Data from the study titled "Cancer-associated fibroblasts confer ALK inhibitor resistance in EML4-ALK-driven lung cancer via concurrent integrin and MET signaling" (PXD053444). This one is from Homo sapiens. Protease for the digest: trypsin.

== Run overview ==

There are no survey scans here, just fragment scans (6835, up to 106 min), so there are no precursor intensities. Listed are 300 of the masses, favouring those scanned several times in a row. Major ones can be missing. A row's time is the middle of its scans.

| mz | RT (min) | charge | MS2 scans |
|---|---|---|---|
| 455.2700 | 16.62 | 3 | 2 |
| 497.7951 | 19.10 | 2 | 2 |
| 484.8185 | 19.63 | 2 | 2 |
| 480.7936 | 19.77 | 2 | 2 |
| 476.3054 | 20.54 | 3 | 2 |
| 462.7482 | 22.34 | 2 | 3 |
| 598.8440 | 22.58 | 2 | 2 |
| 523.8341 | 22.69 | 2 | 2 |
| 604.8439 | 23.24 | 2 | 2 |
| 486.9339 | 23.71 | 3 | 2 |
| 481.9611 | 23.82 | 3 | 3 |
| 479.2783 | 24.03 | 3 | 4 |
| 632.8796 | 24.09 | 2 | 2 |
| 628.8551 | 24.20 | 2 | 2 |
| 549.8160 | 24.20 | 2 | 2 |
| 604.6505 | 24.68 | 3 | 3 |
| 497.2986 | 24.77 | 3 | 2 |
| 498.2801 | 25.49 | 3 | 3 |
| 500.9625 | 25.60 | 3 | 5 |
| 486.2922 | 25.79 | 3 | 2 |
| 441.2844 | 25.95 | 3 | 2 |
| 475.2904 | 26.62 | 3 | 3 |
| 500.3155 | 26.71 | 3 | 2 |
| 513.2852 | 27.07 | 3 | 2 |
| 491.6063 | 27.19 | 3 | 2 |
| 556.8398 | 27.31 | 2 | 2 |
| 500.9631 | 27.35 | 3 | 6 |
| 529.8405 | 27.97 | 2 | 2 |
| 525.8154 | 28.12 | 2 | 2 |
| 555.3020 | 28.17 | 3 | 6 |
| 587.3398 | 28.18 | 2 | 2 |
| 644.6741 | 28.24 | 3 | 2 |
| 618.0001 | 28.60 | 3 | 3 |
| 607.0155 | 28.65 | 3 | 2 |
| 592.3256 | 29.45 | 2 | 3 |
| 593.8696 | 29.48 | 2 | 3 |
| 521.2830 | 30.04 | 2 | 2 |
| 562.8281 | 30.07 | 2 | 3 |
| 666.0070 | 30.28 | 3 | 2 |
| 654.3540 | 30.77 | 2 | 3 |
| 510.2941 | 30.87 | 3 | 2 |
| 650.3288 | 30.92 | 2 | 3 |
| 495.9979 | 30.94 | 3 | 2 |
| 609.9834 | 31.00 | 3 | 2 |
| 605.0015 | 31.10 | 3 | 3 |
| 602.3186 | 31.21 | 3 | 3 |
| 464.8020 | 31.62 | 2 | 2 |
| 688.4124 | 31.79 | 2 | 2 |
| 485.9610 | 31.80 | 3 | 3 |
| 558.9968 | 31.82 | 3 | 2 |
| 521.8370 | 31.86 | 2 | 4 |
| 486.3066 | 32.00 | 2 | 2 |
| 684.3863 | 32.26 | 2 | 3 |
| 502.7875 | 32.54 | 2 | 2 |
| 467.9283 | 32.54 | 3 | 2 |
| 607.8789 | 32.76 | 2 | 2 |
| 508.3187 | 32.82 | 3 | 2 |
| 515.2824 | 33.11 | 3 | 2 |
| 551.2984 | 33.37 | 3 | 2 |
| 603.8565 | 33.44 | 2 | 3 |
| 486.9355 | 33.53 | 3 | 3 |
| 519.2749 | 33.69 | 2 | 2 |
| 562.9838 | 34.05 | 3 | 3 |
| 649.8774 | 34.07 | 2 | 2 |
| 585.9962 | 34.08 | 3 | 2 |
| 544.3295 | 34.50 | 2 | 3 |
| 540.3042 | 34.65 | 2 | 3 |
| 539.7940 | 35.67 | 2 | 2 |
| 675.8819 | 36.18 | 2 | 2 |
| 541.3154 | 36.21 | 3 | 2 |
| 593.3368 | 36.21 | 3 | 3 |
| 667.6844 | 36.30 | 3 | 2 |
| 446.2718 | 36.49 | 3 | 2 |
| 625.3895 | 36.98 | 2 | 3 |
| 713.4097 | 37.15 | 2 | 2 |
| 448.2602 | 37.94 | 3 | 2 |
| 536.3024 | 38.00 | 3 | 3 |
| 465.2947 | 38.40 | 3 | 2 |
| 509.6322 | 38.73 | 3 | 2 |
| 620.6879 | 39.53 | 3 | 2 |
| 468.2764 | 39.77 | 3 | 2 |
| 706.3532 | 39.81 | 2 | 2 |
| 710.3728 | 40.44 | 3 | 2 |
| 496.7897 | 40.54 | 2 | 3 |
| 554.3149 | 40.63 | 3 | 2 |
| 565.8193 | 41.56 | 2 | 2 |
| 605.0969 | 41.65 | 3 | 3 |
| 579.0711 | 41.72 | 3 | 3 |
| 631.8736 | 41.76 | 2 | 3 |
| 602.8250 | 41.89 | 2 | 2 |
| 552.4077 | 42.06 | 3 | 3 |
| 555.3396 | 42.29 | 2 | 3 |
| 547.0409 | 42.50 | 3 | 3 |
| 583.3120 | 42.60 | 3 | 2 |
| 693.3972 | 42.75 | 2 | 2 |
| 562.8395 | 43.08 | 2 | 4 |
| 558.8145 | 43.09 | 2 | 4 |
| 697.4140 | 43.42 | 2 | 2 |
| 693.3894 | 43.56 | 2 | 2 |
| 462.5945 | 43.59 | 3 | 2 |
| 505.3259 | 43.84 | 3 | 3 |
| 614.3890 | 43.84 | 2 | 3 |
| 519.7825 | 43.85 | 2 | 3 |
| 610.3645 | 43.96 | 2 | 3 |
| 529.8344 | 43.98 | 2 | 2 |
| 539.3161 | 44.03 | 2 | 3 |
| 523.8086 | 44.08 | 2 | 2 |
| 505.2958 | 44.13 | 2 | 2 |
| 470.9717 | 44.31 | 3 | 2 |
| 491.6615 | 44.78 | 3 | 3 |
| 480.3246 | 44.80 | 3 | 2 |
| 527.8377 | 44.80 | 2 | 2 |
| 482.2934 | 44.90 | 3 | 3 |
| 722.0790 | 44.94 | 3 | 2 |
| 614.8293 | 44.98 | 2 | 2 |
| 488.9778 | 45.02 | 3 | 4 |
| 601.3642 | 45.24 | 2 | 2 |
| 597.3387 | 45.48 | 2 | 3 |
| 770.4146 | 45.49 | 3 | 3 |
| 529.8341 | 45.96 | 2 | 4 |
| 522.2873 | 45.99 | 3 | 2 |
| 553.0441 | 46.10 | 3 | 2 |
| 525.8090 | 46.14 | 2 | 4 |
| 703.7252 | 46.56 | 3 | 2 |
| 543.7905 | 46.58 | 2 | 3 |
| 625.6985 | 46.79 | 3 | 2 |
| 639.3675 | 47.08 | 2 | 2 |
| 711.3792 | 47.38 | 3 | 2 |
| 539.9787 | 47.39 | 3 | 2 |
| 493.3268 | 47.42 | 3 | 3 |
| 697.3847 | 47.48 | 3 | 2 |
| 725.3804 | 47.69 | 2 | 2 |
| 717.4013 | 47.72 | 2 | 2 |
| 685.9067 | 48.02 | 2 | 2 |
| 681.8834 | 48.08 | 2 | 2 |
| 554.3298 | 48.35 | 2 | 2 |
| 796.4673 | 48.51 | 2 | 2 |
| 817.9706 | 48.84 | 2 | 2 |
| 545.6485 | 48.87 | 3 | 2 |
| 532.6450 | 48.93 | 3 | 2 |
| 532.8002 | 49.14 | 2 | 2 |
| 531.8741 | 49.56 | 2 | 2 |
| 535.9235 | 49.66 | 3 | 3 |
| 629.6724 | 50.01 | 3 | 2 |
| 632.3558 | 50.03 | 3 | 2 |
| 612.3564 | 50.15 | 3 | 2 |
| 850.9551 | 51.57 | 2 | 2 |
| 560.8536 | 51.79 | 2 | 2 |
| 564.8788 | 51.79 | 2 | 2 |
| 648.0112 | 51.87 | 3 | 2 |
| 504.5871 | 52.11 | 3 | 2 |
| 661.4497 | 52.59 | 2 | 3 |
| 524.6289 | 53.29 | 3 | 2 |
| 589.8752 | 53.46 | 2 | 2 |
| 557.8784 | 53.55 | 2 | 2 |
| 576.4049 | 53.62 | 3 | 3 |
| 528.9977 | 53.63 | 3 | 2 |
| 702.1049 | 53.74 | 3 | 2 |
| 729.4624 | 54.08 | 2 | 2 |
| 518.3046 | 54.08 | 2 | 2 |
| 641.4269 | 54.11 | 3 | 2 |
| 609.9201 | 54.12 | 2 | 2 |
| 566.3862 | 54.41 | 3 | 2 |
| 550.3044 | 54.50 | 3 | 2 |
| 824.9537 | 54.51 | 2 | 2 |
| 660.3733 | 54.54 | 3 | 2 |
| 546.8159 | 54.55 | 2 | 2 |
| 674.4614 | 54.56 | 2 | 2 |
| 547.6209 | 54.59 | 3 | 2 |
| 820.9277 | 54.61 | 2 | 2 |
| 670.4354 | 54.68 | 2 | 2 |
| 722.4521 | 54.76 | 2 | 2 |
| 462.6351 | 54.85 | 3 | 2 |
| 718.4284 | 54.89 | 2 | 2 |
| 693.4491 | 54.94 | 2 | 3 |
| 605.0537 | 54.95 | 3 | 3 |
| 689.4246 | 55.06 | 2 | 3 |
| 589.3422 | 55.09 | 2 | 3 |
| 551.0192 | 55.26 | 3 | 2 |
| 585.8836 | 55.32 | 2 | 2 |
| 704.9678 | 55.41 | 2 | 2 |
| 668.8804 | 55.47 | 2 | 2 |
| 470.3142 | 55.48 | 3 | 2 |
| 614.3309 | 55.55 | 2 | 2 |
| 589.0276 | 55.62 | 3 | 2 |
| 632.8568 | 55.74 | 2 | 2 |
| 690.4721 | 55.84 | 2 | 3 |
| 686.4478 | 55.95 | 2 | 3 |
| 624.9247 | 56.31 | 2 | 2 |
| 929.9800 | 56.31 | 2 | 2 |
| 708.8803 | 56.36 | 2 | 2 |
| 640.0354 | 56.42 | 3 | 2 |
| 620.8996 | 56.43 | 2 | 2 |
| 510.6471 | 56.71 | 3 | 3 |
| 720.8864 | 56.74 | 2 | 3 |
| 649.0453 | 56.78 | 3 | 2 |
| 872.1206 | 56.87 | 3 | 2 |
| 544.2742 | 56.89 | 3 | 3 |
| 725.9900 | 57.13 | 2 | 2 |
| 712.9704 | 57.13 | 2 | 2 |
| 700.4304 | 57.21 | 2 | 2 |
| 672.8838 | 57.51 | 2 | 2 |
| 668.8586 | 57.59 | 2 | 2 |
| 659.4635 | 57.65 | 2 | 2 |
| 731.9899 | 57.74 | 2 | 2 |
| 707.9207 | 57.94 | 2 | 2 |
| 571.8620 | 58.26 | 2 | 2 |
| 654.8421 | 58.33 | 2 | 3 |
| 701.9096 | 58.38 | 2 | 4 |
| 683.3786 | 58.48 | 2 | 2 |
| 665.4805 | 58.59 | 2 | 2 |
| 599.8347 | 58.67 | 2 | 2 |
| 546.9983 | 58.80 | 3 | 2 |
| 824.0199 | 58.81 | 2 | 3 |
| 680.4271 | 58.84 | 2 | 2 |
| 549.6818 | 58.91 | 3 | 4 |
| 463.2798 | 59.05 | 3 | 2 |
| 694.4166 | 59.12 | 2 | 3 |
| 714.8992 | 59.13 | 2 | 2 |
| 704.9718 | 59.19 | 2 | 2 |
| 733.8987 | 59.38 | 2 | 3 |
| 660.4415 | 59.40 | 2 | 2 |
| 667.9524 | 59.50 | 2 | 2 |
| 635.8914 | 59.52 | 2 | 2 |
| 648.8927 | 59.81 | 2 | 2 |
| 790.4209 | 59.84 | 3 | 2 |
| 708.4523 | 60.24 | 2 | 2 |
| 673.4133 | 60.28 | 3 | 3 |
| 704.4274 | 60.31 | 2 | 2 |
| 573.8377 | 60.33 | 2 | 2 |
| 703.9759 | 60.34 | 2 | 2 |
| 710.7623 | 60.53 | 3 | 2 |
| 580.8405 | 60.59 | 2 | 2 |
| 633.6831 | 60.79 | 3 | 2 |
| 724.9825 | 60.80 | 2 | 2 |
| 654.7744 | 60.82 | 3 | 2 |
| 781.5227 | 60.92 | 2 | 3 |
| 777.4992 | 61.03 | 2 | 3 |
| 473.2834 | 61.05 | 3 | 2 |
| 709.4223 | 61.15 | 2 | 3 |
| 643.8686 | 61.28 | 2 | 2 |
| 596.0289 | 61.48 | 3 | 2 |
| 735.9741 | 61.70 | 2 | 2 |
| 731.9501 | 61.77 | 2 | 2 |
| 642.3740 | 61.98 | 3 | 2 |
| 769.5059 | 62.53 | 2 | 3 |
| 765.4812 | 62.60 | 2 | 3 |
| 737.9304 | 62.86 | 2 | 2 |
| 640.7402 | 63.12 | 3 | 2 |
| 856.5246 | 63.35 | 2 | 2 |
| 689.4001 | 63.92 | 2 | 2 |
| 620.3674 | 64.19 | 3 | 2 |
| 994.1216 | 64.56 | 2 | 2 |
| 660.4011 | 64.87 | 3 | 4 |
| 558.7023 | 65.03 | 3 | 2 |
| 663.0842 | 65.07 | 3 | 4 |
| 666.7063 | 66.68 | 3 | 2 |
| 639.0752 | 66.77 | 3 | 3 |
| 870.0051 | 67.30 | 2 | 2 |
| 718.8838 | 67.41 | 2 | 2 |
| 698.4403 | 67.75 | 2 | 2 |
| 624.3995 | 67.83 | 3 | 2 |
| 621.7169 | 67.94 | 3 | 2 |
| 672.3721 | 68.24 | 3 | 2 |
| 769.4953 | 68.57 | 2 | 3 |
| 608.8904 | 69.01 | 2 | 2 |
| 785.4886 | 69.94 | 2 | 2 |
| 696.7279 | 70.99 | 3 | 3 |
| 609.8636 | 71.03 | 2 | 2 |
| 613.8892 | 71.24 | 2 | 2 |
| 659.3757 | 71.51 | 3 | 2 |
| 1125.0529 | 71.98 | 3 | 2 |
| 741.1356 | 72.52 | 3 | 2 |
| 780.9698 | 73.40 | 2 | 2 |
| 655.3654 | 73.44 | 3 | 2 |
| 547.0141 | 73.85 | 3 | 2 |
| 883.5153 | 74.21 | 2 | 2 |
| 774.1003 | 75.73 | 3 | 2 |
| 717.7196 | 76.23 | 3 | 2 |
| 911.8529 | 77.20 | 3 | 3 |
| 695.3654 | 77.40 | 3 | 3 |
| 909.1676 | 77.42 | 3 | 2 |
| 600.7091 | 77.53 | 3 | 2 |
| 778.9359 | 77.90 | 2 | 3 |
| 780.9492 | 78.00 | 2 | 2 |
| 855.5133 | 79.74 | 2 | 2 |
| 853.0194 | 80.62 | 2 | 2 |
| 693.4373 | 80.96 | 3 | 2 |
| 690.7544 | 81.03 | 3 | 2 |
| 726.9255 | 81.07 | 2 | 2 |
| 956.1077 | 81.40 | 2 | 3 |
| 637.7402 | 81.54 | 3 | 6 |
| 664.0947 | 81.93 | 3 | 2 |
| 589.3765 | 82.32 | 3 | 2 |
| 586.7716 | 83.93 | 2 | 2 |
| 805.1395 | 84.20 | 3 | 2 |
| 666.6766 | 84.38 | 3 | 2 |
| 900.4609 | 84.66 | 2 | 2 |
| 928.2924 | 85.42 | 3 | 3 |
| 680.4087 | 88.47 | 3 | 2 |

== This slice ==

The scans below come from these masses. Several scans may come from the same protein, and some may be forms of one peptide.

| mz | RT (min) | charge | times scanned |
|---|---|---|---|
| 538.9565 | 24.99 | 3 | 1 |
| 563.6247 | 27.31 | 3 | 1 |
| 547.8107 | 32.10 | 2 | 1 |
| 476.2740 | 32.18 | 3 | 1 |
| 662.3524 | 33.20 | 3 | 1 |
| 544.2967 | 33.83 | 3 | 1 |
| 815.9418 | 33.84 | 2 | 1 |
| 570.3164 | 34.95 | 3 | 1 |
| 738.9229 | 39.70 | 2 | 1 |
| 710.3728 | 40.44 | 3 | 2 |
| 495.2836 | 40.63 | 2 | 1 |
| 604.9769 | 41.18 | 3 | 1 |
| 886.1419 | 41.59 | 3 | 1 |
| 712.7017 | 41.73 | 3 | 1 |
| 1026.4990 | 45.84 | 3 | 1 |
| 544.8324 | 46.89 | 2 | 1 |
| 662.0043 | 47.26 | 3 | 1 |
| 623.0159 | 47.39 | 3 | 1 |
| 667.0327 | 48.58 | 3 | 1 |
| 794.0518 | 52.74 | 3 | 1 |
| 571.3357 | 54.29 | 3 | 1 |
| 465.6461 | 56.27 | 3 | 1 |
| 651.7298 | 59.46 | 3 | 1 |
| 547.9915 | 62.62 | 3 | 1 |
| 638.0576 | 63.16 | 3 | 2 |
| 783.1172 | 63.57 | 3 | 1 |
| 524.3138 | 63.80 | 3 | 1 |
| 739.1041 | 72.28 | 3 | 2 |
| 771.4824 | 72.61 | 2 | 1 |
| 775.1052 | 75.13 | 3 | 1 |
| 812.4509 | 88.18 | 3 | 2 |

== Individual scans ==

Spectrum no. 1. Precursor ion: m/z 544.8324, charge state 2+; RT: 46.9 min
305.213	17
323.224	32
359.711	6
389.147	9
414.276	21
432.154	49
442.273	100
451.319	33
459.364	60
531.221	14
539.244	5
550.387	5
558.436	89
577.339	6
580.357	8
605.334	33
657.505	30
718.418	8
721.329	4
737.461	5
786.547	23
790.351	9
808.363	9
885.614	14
Matches: unknown

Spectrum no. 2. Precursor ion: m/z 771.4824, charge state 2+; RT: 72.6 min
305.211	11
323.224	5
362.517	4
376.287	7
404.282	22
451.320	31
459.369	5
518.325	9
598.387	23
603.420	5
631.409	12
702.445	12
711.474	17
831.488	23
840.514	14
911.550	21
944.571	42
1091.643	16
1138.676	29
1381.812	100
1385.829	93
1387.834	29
Matches:
* [TMTpro]-VNLAELFK[TMTpro] (0.99)
What each peak is: 376.287: a1, 404.282: b1, 451.320: y1, 518.325: b2, 598.387: y2, 603.420: a3, 631.409: b3, 702.445: b4, 711.474: y3, 831.488: b5, 840.514: y4, 911.550: y5, 944.571: b6, 1091.643: b7, 1138.676: y7

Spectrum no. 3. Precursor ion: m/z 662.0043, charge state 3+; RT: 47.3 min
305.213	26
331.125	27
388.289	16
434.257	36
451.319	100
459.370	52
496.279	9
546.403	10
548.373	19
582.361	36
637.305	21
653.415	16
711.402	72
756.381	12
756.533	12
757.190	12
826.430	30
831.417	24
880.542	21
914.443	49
Matches:
* [TMTpro]-EEREYFDEMK[TMTpro] (0.95)
What each peak is: 305.213: whole tag, 434.257: b1, 451.319: y1, 582.361: y2, 637.305: b7++, 711.402: y3, 826.430: y4, 831.417: b4-NH3

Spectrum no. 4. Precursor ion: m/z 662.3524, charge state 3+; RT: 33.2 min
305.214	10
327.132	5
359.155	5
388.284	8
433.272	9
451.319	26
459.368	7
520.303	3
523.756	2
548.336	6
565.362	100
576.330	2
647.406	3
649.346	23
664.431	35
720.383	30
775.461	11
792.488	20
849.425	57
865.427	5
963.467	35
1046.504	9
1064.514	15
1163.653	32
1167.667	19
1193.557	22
Matches:
* [TMTpro]-QSEAENTEQVNK[TMTpro] (0.99)
What each peak is: 305.214: whole tag, 359.155: internal TEQ, 433.272: b1, 451.319: y1, 520.303: b2, 548.336: y2-NH3, 565.362: y2, 647.406: y3-NH3, 649.346: b3, 664.431: y3, 720.383: b4, 775.461: y4-NH3, 792.488: y4, 849.425: b5, 963.467: b6, 1046.504: b7-H2O, 1064.514: b7, 1193.557: b8

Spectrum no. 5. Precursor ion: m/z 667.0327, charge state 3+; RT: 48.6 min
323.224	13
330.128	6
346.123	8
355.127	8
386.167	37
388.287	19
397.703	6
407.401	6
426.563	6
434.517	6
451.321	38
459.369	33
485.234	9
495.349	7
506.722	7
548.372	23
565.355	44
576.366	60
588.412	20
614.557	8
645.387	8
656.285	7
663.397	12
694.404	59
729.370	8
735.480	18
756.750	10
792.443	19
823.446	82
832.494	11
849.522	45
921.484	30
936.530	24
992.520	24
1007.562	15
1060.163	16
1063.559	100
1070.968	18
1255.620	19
Matches:
* [TMTpro]-TGISEEAAIEENK[TMTpro] (0.99)
What each peak is: 330.128: internal EEA, 346.123: internal SEE, 451.321: y1, 548.372: a3, 576.366: b3, 645.387: b4-H2O, 663.397: b4, 694.404: y3, 792.443: b5, 823.446: y4, 921.484: b6, 936.530: y5, 992.520: b7, 1007.562: y6, 1063.559: b8

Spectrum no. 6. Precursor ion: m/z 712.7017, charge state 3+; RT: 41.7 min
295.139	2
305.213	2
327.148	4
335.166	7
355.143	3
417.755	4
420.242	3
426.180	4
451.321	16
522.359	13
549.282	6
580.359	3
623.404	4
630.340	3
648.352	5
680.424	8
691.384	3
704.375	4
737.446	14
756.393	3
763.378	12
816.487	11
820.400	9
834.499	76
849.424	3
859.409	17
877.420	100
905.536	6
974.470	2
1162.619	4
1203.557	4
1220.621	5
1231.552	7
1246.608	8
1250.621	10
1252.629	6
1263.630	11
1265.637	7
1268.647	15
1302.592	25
Matches:
* [TMTpro]-DEVDGGPPC[Carbamidomethyl]APGGTAK[TMTpro] (0.99)
What each peak is: 305.213: whole tag, 355.143: internal PPC[Carbamidomethyl], 417.755: y6++, 420.242: b1, 426.180: internal PPC[Carbamidomethyl]A, 451.321: y1, 522.359: y2, 549.282: b2, 623.404: y3, 630.340: y10++, 648.352: b3, 680.424: y4, 737.446: y5, 763.378: b4, 816.487: y6-H2O, 820.400: b5, 834.499: y6, 849.424: a6, 859.409: b6-H2O, 877.420: b6, 905.536: y7, 974.470: b7, 1162.619: y9, 1203.557: a9, 1231.552: b9, 1302.592: b10

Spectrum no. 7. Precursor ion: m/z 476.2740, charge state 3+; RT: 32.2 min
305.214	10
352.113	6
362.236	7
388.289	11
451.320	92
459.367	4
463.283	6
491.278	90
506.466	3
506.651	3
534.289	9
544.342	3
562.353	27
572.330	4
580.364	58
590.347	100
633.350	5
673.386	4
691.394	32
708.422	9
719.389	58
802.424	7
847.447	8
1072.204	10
Matches:
* [TMTpro]-GEVEQEK[TMTpro] (0.99)
What each peak is: 305.214: whole tag, 362.236: b1, 451.320: y1, 463.283: a2, 491.278: b2, 562.353: a3, 580.364: y2, 590.347: b3, 691.394: y3-NH3, 708.422: y3, 719.389: b4, 847.447: b5

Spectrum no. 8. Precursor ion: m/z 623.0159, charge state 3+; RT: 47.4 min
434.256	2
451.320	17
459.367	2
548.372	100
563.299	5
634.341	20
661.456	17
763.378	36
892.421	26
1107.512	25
Matches:
* [TMTpro]-EEAEETNVLPK[TMTpro] (0.99)
What each peak is: 434.256: b1, 451.320: y1, 548.372: y2, 563.299: b2, 634.341: b3, 661.456: y3, 763.378: b4, 892.421: b5, 1107.512: b7

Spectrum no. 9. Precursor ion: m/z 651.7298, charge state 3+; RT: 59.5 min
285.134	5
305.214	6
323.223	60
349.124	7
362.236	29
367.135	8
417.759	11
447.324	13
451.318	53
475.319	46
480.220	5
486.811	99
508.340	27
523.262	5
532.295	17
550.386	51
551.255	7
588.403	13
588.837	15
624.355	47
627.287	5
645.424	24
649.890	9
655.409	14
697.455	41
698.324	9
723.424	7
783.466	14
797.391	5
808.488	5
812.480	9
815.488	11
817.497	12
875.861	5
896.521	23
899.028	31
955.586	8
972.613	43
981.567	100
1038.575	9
Matches:
* [TMTpro]-VRLLADPTGAFGK[TMTpro] (0.90)
What each peak is: 305.214: whole tag, 451.318: y1, 486.811: b6++, 508.340: y2, 649.890: b10++, 655.409: y3, 723.424: b11++, 783.466: y5, 955.586: b6-NH3, 972.613: b6, 981.567: y7

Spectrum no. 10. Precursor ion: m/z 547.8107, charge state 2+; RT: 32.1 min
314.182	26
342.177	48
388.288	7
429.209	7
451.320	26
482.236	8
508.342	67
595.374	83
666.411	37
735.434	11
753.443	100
Matches:
* [Acetyl]-WLGTSGK[TMTpro] (0.99)
What each peak is: 314.182: a2, 342.177: b2, 451.320: y1, 482.236: b4-H2O, 508.342: y2, 595.374: y3, 735.434: y5-H2O, 753.443: y5

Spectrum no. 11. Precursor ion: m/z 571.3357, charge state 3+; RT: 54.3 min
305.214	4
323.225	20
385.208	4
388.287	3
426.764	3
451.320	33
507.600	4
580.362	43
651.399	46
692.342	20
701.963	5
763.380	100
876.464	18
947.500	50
Matches:
* [TMTpro]-EEEAIALAEK[TMTpro] picked at isotope +1 (0.90)
What each peak is: 305.214: whole tag, 385.208: internal EAIA, 451.320: y1, 580.362: y2, 651.399: y3, 692.342: b3, 763.380: b4, 876.464: b5, 947.500: b6

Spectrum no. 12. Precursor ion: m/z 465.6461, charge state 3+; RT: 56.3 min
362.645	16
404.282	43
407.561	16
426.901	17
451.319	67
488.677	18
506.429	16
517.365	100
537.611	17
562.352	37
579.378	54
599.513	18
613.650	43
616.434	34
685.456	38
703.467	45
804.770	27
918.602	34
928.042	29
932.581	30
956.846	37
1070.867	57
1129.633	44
Matches:
* [TMTpro]-VLVSLQK[TMTpro] (0.99)
What each peak is: 404.282: b1, 451.319: y1, 517.365: b2, 562.352: y2-NH3, 579.378: y2, 616.434: b3, 685.456: b4-H2O, 703.467: b4

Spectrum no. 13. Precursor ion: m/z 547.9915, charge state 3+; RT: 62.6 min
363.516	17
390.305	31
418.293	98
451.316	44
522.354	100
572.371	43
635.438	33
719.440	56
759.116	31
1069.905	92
Matches:
* [TMTpro]-IPGFQC[Carbamidomethyl]LAK[TMTpro] (0.95)
What each peak is: 390.305: a1, 418.293: b1, 451.316: y1, 522.354: y2, 572.371: b3, 635.438: y3, 719.440: b4

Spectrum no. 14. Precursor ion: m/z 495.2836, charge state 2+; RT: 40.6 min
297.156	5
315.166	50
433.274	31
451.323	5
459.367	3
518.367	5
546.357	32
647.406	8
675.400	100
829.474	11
Matches:
* [TMTpro]-QLEPGAA (0.98)
What each peak is: 297.156: y4-H2O, 315.166: y4, 433.274: b1, 518.367: a2, 546.357: b2, 647.406: a3, 675.400: b3, 829.474: b5

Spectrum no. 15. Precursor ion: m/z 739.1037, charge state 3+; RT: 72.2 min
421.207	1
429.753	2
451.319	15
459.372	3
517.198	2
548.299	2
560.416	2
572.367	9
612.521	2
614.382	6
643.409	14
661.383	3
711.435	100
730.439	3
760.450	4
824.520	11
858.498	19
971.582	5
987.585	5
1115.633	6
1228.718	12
Matches:
* [TMTpro]-GPLASQISGLYLPYK[TMTpro] (0.99)
What each peak is: 421.207: internal SGLY, 451.319: y1, 572.367: b3, 614.382: y2, 643.409: b4, 711.435: y3, 730.439: b5, 824.520: y4, 858.498: b6, 971.582: b7, 987.585: y5, 1115.633: b9, 1228.718: b10

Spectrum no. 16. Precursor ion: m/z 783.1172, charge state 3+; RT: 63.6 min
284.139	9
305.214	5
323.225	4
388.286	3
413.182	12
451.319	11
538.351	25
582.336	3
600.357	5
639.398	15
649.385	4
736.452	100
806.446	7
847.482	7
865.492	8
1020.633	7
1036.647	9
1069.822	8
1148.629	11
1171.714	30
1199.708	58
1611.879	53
Matches:
* [TMTpro]-TRTILFYPWEPTSK[TMTpro] (0.99)
What each peak is: 284.139: internal PW, 305.214: whole tag, 413.182: internal PWE, 451.319: y1, 538.351: y2, 600.357: b7++, 639.398: y3, 736.452: y4, 806.446: b10++, 847.482: y5-H2O, 865.492: y5, 1036.647: b6, 1148.629: y7, 1171.714: a7, 1199.708: b7, 1611.879: b10

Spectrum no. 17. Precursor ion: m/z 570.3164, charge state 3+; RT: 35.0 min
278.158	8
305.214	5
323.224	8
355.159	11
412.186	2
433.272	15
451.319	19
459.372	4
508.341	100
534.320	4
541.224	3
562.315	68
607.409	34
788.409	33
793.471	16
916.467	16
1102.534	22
Matches:
* [TMTpro]-QEPEQGEVGK[TMTpro] (0.99)
What each peak is: 305.214: whole tag, 355.159: internal PEQ, 433.272: b1, 451.319: y1, 508.341: y2, 534.320: a2, 541.224: internal PEQGE, 562.315: b2, 607.409: y3, 788.409: b4, 793.471: y5, 916.467: b5, 1102.534: b7

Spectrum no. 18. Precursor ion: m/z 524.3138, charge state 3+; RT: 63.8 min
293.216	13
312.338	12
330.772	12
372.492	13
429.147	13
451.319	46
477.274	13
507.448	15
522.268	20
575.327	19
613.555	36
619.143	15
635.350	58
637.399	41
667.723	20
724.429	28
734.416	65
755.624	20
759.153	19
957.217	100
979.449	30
Matches:
* [TMTpro]-C[Carbamidomethyl]GLVLSWK[TMTpro] (0.99)
What each peak is: 451.319: y1, 522.268: b2, 635.350: b3, 637.399: y2, 724.429: y3, 734.416: b4

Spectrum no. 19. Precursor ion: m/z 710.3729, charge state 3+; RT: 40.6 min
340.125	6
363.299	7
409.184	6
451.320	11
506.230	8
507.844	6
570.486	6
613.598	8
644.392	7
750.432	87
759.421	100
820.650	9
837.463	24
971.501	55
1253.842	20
Matches:
* [TMTpro]-EPLDPDPSHSPSDK[TMTpro] (0.90)
What each peak is: 409.184: internal PSHS, 451.320: y1, 644.392: b3, 750.432: y4, 759.421: b4, 837.463: y5, 971.501: b6

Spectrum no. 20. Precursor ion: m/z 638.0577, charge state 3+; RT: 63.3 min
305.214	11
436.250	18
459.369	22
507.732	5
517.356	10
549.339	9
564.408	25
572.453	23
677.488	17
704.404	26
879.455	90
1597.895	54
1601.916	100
Matches:
* [TMTpro]-MINTDLSRILK[TMTpro] (0.99)
What each peak is: 305.214: whole tag, 436.250: b1, 517.356: y6++, 549.339: b2, 564.408: y2, 677.488: y3, 879.455: b5

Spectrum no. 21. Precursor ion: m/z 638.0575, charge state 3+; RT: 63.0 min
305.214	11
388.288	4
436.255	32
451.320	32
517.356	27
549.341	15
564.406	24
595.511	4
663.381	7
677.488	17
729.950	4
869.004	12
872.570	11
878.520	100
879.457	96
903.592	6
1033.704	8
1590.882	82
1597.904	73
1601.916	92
The same precursor as scan 20 and at about the same time. Shared peaks include scan 20's b1, b2, b5, y2, y3 and y6++.
Matches:
* [TMTpro]-MINTDLSRILK[TMTpro] (0.99)
What each peak is: 305.214: whole tag, 436.255: b1, 451.320: y1, 517.356: y6++, 549.341: b2, 564.406: y2, 663.381: b3, 677.488: y3, 729.950: y10-H2O++, 879.457: b5, 903.592: y5-NH3, 1033.704: y6

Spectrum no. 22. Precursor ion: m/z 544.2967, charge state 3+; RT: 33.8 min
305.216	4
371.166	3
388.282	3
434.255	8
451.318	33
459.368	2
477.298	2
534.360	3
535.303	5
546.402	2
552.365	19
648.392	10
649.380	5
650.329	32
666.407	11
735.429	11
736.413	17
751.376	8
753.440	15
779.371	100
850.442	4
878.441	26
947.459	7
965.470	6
Matches:
* [TMTpro]-ETDEVSNTK[TMTpro] (0.99)
What each peak is: 434.255: b1, 451.318: y1, 534.360: y2-H2O, 535.303: b2, 552.365: y2, 648.392: y3-H2O, 649.380: y3-NH3, 650.329: b3, 666.407: y3, 735.429: y4-H2O, 736.413: y4-NH3, 751.376: a4, 753.440: y4, 779.371: b4, 850.442: a5, 878.441: b5, 947.459: b6-H2O, 965.470: b6

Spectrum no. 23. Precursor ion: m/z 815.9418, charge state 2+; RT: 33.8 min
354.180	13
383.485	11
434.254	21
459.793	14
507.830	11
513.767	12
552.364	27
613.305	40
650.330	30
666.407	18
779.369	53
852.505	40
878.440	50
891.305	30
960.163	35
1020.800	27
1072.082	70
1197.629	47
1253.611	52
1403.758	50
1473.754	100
The same neutral mass as scan 22, at another charge and at about the same time. Shared peaks include that scan's b1, b3, b4, b5, y2 and y3.
Matches:
* [TMTpro]-ETDEVSNTK[TMTpro] (0.99)
What each peak is: 434.254: b1, 552.364: y2, 650.330: b3, 666.407: y3, 779.369: b4, 852.505: y5, 878.440: b5, 1197.629: y8

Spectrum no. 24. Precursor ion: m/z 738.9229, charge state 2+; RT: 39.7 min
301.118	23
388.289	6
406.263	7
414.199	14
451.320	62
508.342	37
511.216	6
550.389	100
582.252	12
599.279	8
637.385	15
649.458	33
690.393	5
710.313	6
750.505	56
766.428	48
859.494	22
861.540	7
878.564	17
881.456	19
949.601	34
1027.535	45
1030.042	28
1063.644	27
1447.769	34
Matches:
* NADLNAQTVVK[TMTpro] (0.99)
What each peak is: 301.118: b3, 414.199: b4, 451.320: y1, 511.216: b5-NH3, 550.389: y2, 582.252: b6-NH3, 599.279: b6, 649.458: y3, 710.313: b7-NH3, 750.505: y4, 861.540: y5-NH3, 878.564: y5, 949.601: y6, 1063.644: y7

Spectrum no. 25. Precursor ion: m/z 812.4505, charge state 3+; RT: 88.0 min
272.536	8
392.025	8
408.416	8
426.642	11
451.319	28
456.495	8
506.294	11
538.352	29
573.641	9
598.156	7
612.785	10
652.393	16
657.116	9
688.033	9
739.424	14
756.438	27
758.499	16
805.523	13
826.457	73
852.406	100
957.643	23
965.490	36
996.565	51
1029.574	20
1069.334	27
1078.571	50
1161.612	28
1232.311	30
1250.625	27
Matches:
* [TMTpro]-EAMTDIITLFGLSSNSK[TMTpro] (0.99)
What each peak is: 451.319: y1, 538.352: y2, 652.393: y3, 739.424: y4, 826.457: y5, 852.406: b5, 965.490: b6, 996.565: y7, 1078.571: b7, 1161.612: b8-H2O

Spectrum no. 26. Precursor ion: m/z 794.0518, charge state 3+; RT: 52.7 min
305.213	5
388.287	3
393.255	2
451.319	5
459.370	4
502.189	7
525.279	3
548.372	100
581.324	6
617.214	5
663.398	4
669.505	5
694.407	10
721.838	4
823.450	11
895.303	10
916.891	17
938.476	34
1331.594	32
Matches:
* [TMTpro]-EFLEDYDDDRDDPK[TMTpro] (0.99)
What each peak is: 305.213: whole tag, 451.319: y1, 502.189: internal DDDR, 525.279: y6++, 548.372: y2, 581.324: b2, 663.398: y3, 694.407: b3, 721.838: y9++, 823.450: b4, 916.891: b12++, 938.476: b5, 1331.594: b8

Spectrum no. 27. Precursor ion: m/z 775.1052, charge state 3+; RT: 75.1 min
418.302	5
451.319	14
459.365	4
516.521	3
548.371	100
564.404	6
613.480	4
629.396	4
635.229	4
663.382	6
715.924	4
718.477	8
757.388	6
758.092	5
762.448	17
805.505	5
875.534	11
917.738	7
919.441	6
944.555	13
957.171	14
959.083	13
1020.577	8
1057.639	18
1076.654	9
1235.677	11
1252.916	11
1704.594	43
Matches:
* [TMTpro]-LMNVLSLC[Carbamidomethyl]GPESGLPK[TMTpro] (0.99)
What each peak is: 418.302: b1, 451.319: y1, 548.371: y2, 663.382: b3, 718.477: y4, 762.448: b4, 805.505: y5, 875.534: b5, 944.555: b6-H2O, 1057.639: b7-H2O, 1235.677: b8

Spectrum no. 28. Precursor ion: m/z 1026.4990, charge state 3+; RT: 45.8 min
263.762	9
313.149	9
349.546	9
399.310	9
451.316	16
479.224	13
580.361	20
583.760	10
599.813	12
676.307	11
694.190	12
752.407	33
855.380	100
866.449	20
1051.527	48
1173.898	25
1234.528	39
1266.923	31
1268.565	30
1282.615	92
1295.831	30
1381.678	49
Matches:
* [TMTpro]-SDSC[Carbamidomethyl]TPTNTTVEVVGSSGQNGDEK[TMTpro] (0.90)
What each peak is: 313.149: internal PTN, 451.316: y1, 580.361: y2, 752.407: y4, 855.380: b5, 866.449: y5, 1051.527: y7, 1268.565: b9, 1282.615: y10, 1381.678: y11

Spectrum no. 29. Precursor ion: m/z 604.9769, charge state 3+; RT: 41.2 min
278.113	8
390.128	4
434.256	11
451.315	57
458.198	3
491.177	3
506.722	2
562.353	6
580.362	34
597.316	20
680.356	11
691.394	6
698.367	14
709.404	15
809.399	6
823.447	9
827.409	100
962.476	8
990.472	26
Matches:
* [TMTpro]-EYTEYNEEK[TMTpro] (0.99)
What each peak is: 278.113: internal YN, 434.256: b1, 451.315: y1, 562.353: y2-H2O, 580.362: y2, 597.316: b2, 680.356: b3-H2O, 691.394: y3-H2O, 698.367: b3, 709.404: y3, 809.399: b4-H2O, 823.447: y4, 827.409: b4, 962.476: a5, 990.472: b5

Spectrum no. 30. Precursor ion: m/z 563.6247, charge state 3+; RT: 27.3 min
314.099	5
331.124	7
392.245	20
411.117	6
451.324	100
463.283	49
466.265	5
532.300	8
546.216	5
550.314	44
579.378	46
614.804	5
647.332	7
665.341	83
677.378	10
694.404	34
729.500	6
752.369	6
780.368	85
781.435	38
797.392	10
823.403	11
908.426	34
Matches:
* [TMTpro]-SASDDQSDQK[TMTpro] (0.99)
What each peak is: 331.124: internal DQS, 392.245: b1, 451.324: y1, 463.283: b2, 532.300: b3-H2O, 550.314: b3, 579.378: y2, 647.332: b4-H2O, 665.341: b4, 677.378: y3-NH3, 694.404: y3, 752.369: a5, 780.368: b5, 781.435: y4, 908.426: b6

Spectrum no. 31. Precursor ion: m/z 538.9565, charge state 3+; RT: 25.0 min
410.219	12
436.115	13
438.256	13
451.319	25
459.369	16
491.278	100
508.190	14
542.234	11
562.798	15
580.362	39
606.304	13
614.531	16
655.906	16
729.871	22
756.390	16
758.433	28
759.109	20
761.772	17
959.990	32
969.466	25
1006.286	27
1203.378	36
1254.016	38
Matches:
* [TMTpro]-ADDRGTDEK[TMTpro] (0.99)
What each peak is: 410.219: b5++, 451.319: y1, 491.278: b2, 562.798: y7++, 580.362: y2, 606.304: b3

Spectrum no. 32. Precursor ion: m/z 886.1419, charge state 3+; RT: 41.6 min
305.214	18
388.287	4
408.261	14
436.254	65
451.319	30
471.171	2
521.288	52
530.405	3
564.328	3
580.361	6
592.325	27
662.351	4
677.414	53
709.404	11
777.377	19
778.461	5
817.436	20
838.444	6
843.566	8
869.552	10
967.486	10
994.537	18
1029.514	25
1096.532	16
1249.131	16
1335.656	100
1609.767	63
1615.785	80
Matches:
* [TMTpro]-TDAPQPDVK[TMTpro]EEEEEK[TMTpro] (0.99)
What each peak is: 305.214: whole tag, 451.319: y1, 521.288: b2, 564.328: a3, 580.361: y2, 592.325: b3, 709.404: y3, 817.436: b5, 838.444: y4, 967.486: y5, 1029.514: b7, 1096.532: y6

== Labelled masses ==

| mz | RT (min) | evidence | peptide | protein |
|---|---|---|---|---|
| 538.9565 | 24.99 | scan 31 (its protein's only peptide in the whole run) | [TMTpro]-ADDRGTDEK[TMTpro] | CCNT1 (rests on one peptide) |
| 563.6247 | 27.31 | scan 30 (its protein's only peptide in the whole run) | [TMTpro]-SASDDQSDQK[TMTpro] | P4HA1 (rests on one peptide) |
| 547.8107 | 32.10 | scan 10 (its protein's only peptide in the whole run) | [Acetyl]-WLGTSGK[TMTpro] | ZNF774 (rests on one peptide) |
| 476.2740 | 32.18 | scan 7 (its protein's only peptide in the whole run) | [TMTpro]-GEVEQEK[TMTpro] | ATP2B4 (rests on one peptide) |
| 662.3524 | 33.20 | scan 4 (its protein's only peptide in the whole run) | [TMTpro]-QSEAENTEQVNK[TMTpro] | FAM114A2 (rests on one peptide) |
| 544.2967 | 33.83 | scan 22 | [TMTpro]-ETDEVSNTK[TMTpro] | PRRC2C |
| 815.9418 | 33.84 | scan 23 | [TMTpro]-ETDEVSNTK[TMTpro] | PRRC2C |
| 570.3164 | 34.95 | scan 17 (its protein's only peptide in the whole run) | [TMTpro]-QEPEQGEVGK[TMTpro] | SLC38A10 (rests on one peptide) |
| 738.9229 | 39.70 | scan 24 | NADLNAQTVVK[TMTpro] | PRRC2C |
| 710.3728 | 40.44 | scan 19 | [TMTpro]-EPLDPDPSHSPSDK[TMTpro] | TOR1AIP2 |
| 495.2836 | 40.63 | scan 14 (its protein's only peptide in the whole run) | [TMTpro]-QLEPGAA | VMA22 (rests on one peptide) |
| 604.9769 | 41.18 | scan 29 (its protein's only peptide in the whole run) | [TMTpro]-EYTEYNEEK[TMTpro] | STAMBP (rests on one peptide) |
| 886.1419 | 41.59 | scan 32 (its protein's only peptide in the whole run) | [TMTpro]-TDAPQPDVK[TMTpro]EEEEEK[TMTpro] | CANX (rests on one peptide) |
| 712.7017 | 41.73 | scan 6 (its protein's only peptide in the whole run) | [TMTpro]-DEVDGGPPC[Carbamidomethyl]APGGTAK[TMTpro] | TMEM30A (rests on one peptide) |
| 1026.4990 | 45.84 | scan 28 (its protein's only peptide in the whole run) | [TMTpro]-SDSC[Carbamidomethyl]TPTNTTVEVVGSSGQNGDEK[TMTpro] | CHRM2 (rests on one peptide) |
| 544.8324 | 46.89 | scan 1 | not assigned | - |
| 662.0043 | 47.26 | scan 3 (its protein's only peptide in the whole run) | [TMTpro]-EEREYFDEMK[TMTpro] | SNX7 (rests on one peptide) |
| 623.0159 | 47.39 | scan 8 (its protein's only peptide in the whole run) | [TMTpro]-EEAEETNVLPK[TMTpro] | PDCD11 (rests on one peptide) |
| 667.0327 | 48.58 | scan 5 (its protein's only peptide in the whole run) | [TMTpro]-TGISEEAAIEENK[TMTpro] | RIF1 (rests on one peptide) |
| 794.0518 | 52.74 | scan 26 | [TMTpro]-EFLEDYDDDRDDPK[TMTpro] | RBM25 |
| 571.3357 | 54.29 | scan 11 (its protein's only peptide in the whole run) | [TMTpro]-EEEAIALAEK[TMTpro] picked at isotope +1 | RAB27A (rests on one peptide) |
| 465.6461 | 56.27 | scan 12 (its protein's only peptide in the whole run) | [TMTpro]-VLVSLQK[TMTpro] | NEMF (rests on one peptide) |
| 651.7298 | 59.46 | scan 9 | [TMTpro]-VRLLADPTGAFGK[TMTpro] | PRDX5 |
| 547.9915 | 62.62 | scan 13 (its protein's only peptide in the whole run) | [TMTpro]-IPGFQC[Carbamidomethyl]LAK[TMTpro] | RBBP9 (rests on one peptide) |
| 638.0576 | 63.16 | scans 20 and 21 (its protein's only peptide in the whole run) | [TMTpro]-MINTDLSRILK[TMTpro] | RPL4 (rests on one peptide) |
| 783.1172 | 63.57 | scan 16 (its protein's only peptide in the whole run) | [TMTpro]-TRTILFYPWEPTSK[TMTpro] | MANBA (rests on one peptide) |
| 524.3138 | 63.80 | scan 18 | [TMTpro]-C[Carbamidomethyl]GLVLSWK[TMTpro] | RBM25 |
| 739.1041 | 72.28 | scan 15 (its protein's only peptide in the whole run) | [TMTpro]-GPLASQISGLYLPYK[TMTpro] | NT5E (rests on one peptide) |
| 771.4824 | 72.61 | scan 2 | [TMTpro]-VNLAELFK[TMTpro] | PRDX5 |
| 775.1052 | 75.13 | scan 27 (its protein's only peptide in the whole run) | [TMTpro]-LMNVLSLC[Carbamidomethyl]GPESGLPK[TMTpro] | FRYL (rests on one peptide) |
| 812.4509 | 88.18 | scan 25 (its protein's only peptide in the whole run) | [TMTpro]-EAMTDIITLFGLSSNSK[TMTpro] | CPT1A (rests on one peptide) |

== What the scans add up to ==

- Scans 2 and 9: 2 peptides of Peroxiredoxin-5, mitochondrial (PRDX5, P30044). These scans cover residues 76-83 and 147-159 of its 214 residues.
- Scans 18 and 26: 2 peptides of RNA-binding protein 25 (RBM25, P49756). These scans cover residues 110-117 and 498-511 of its 843 residues.
- Scans 22, 23 and 24: 2 peptides of Protein PRRC2C (PRRC2C, Q9Y520). These scans cover residues 366-374 and 1516-1526 of its 2896 residues.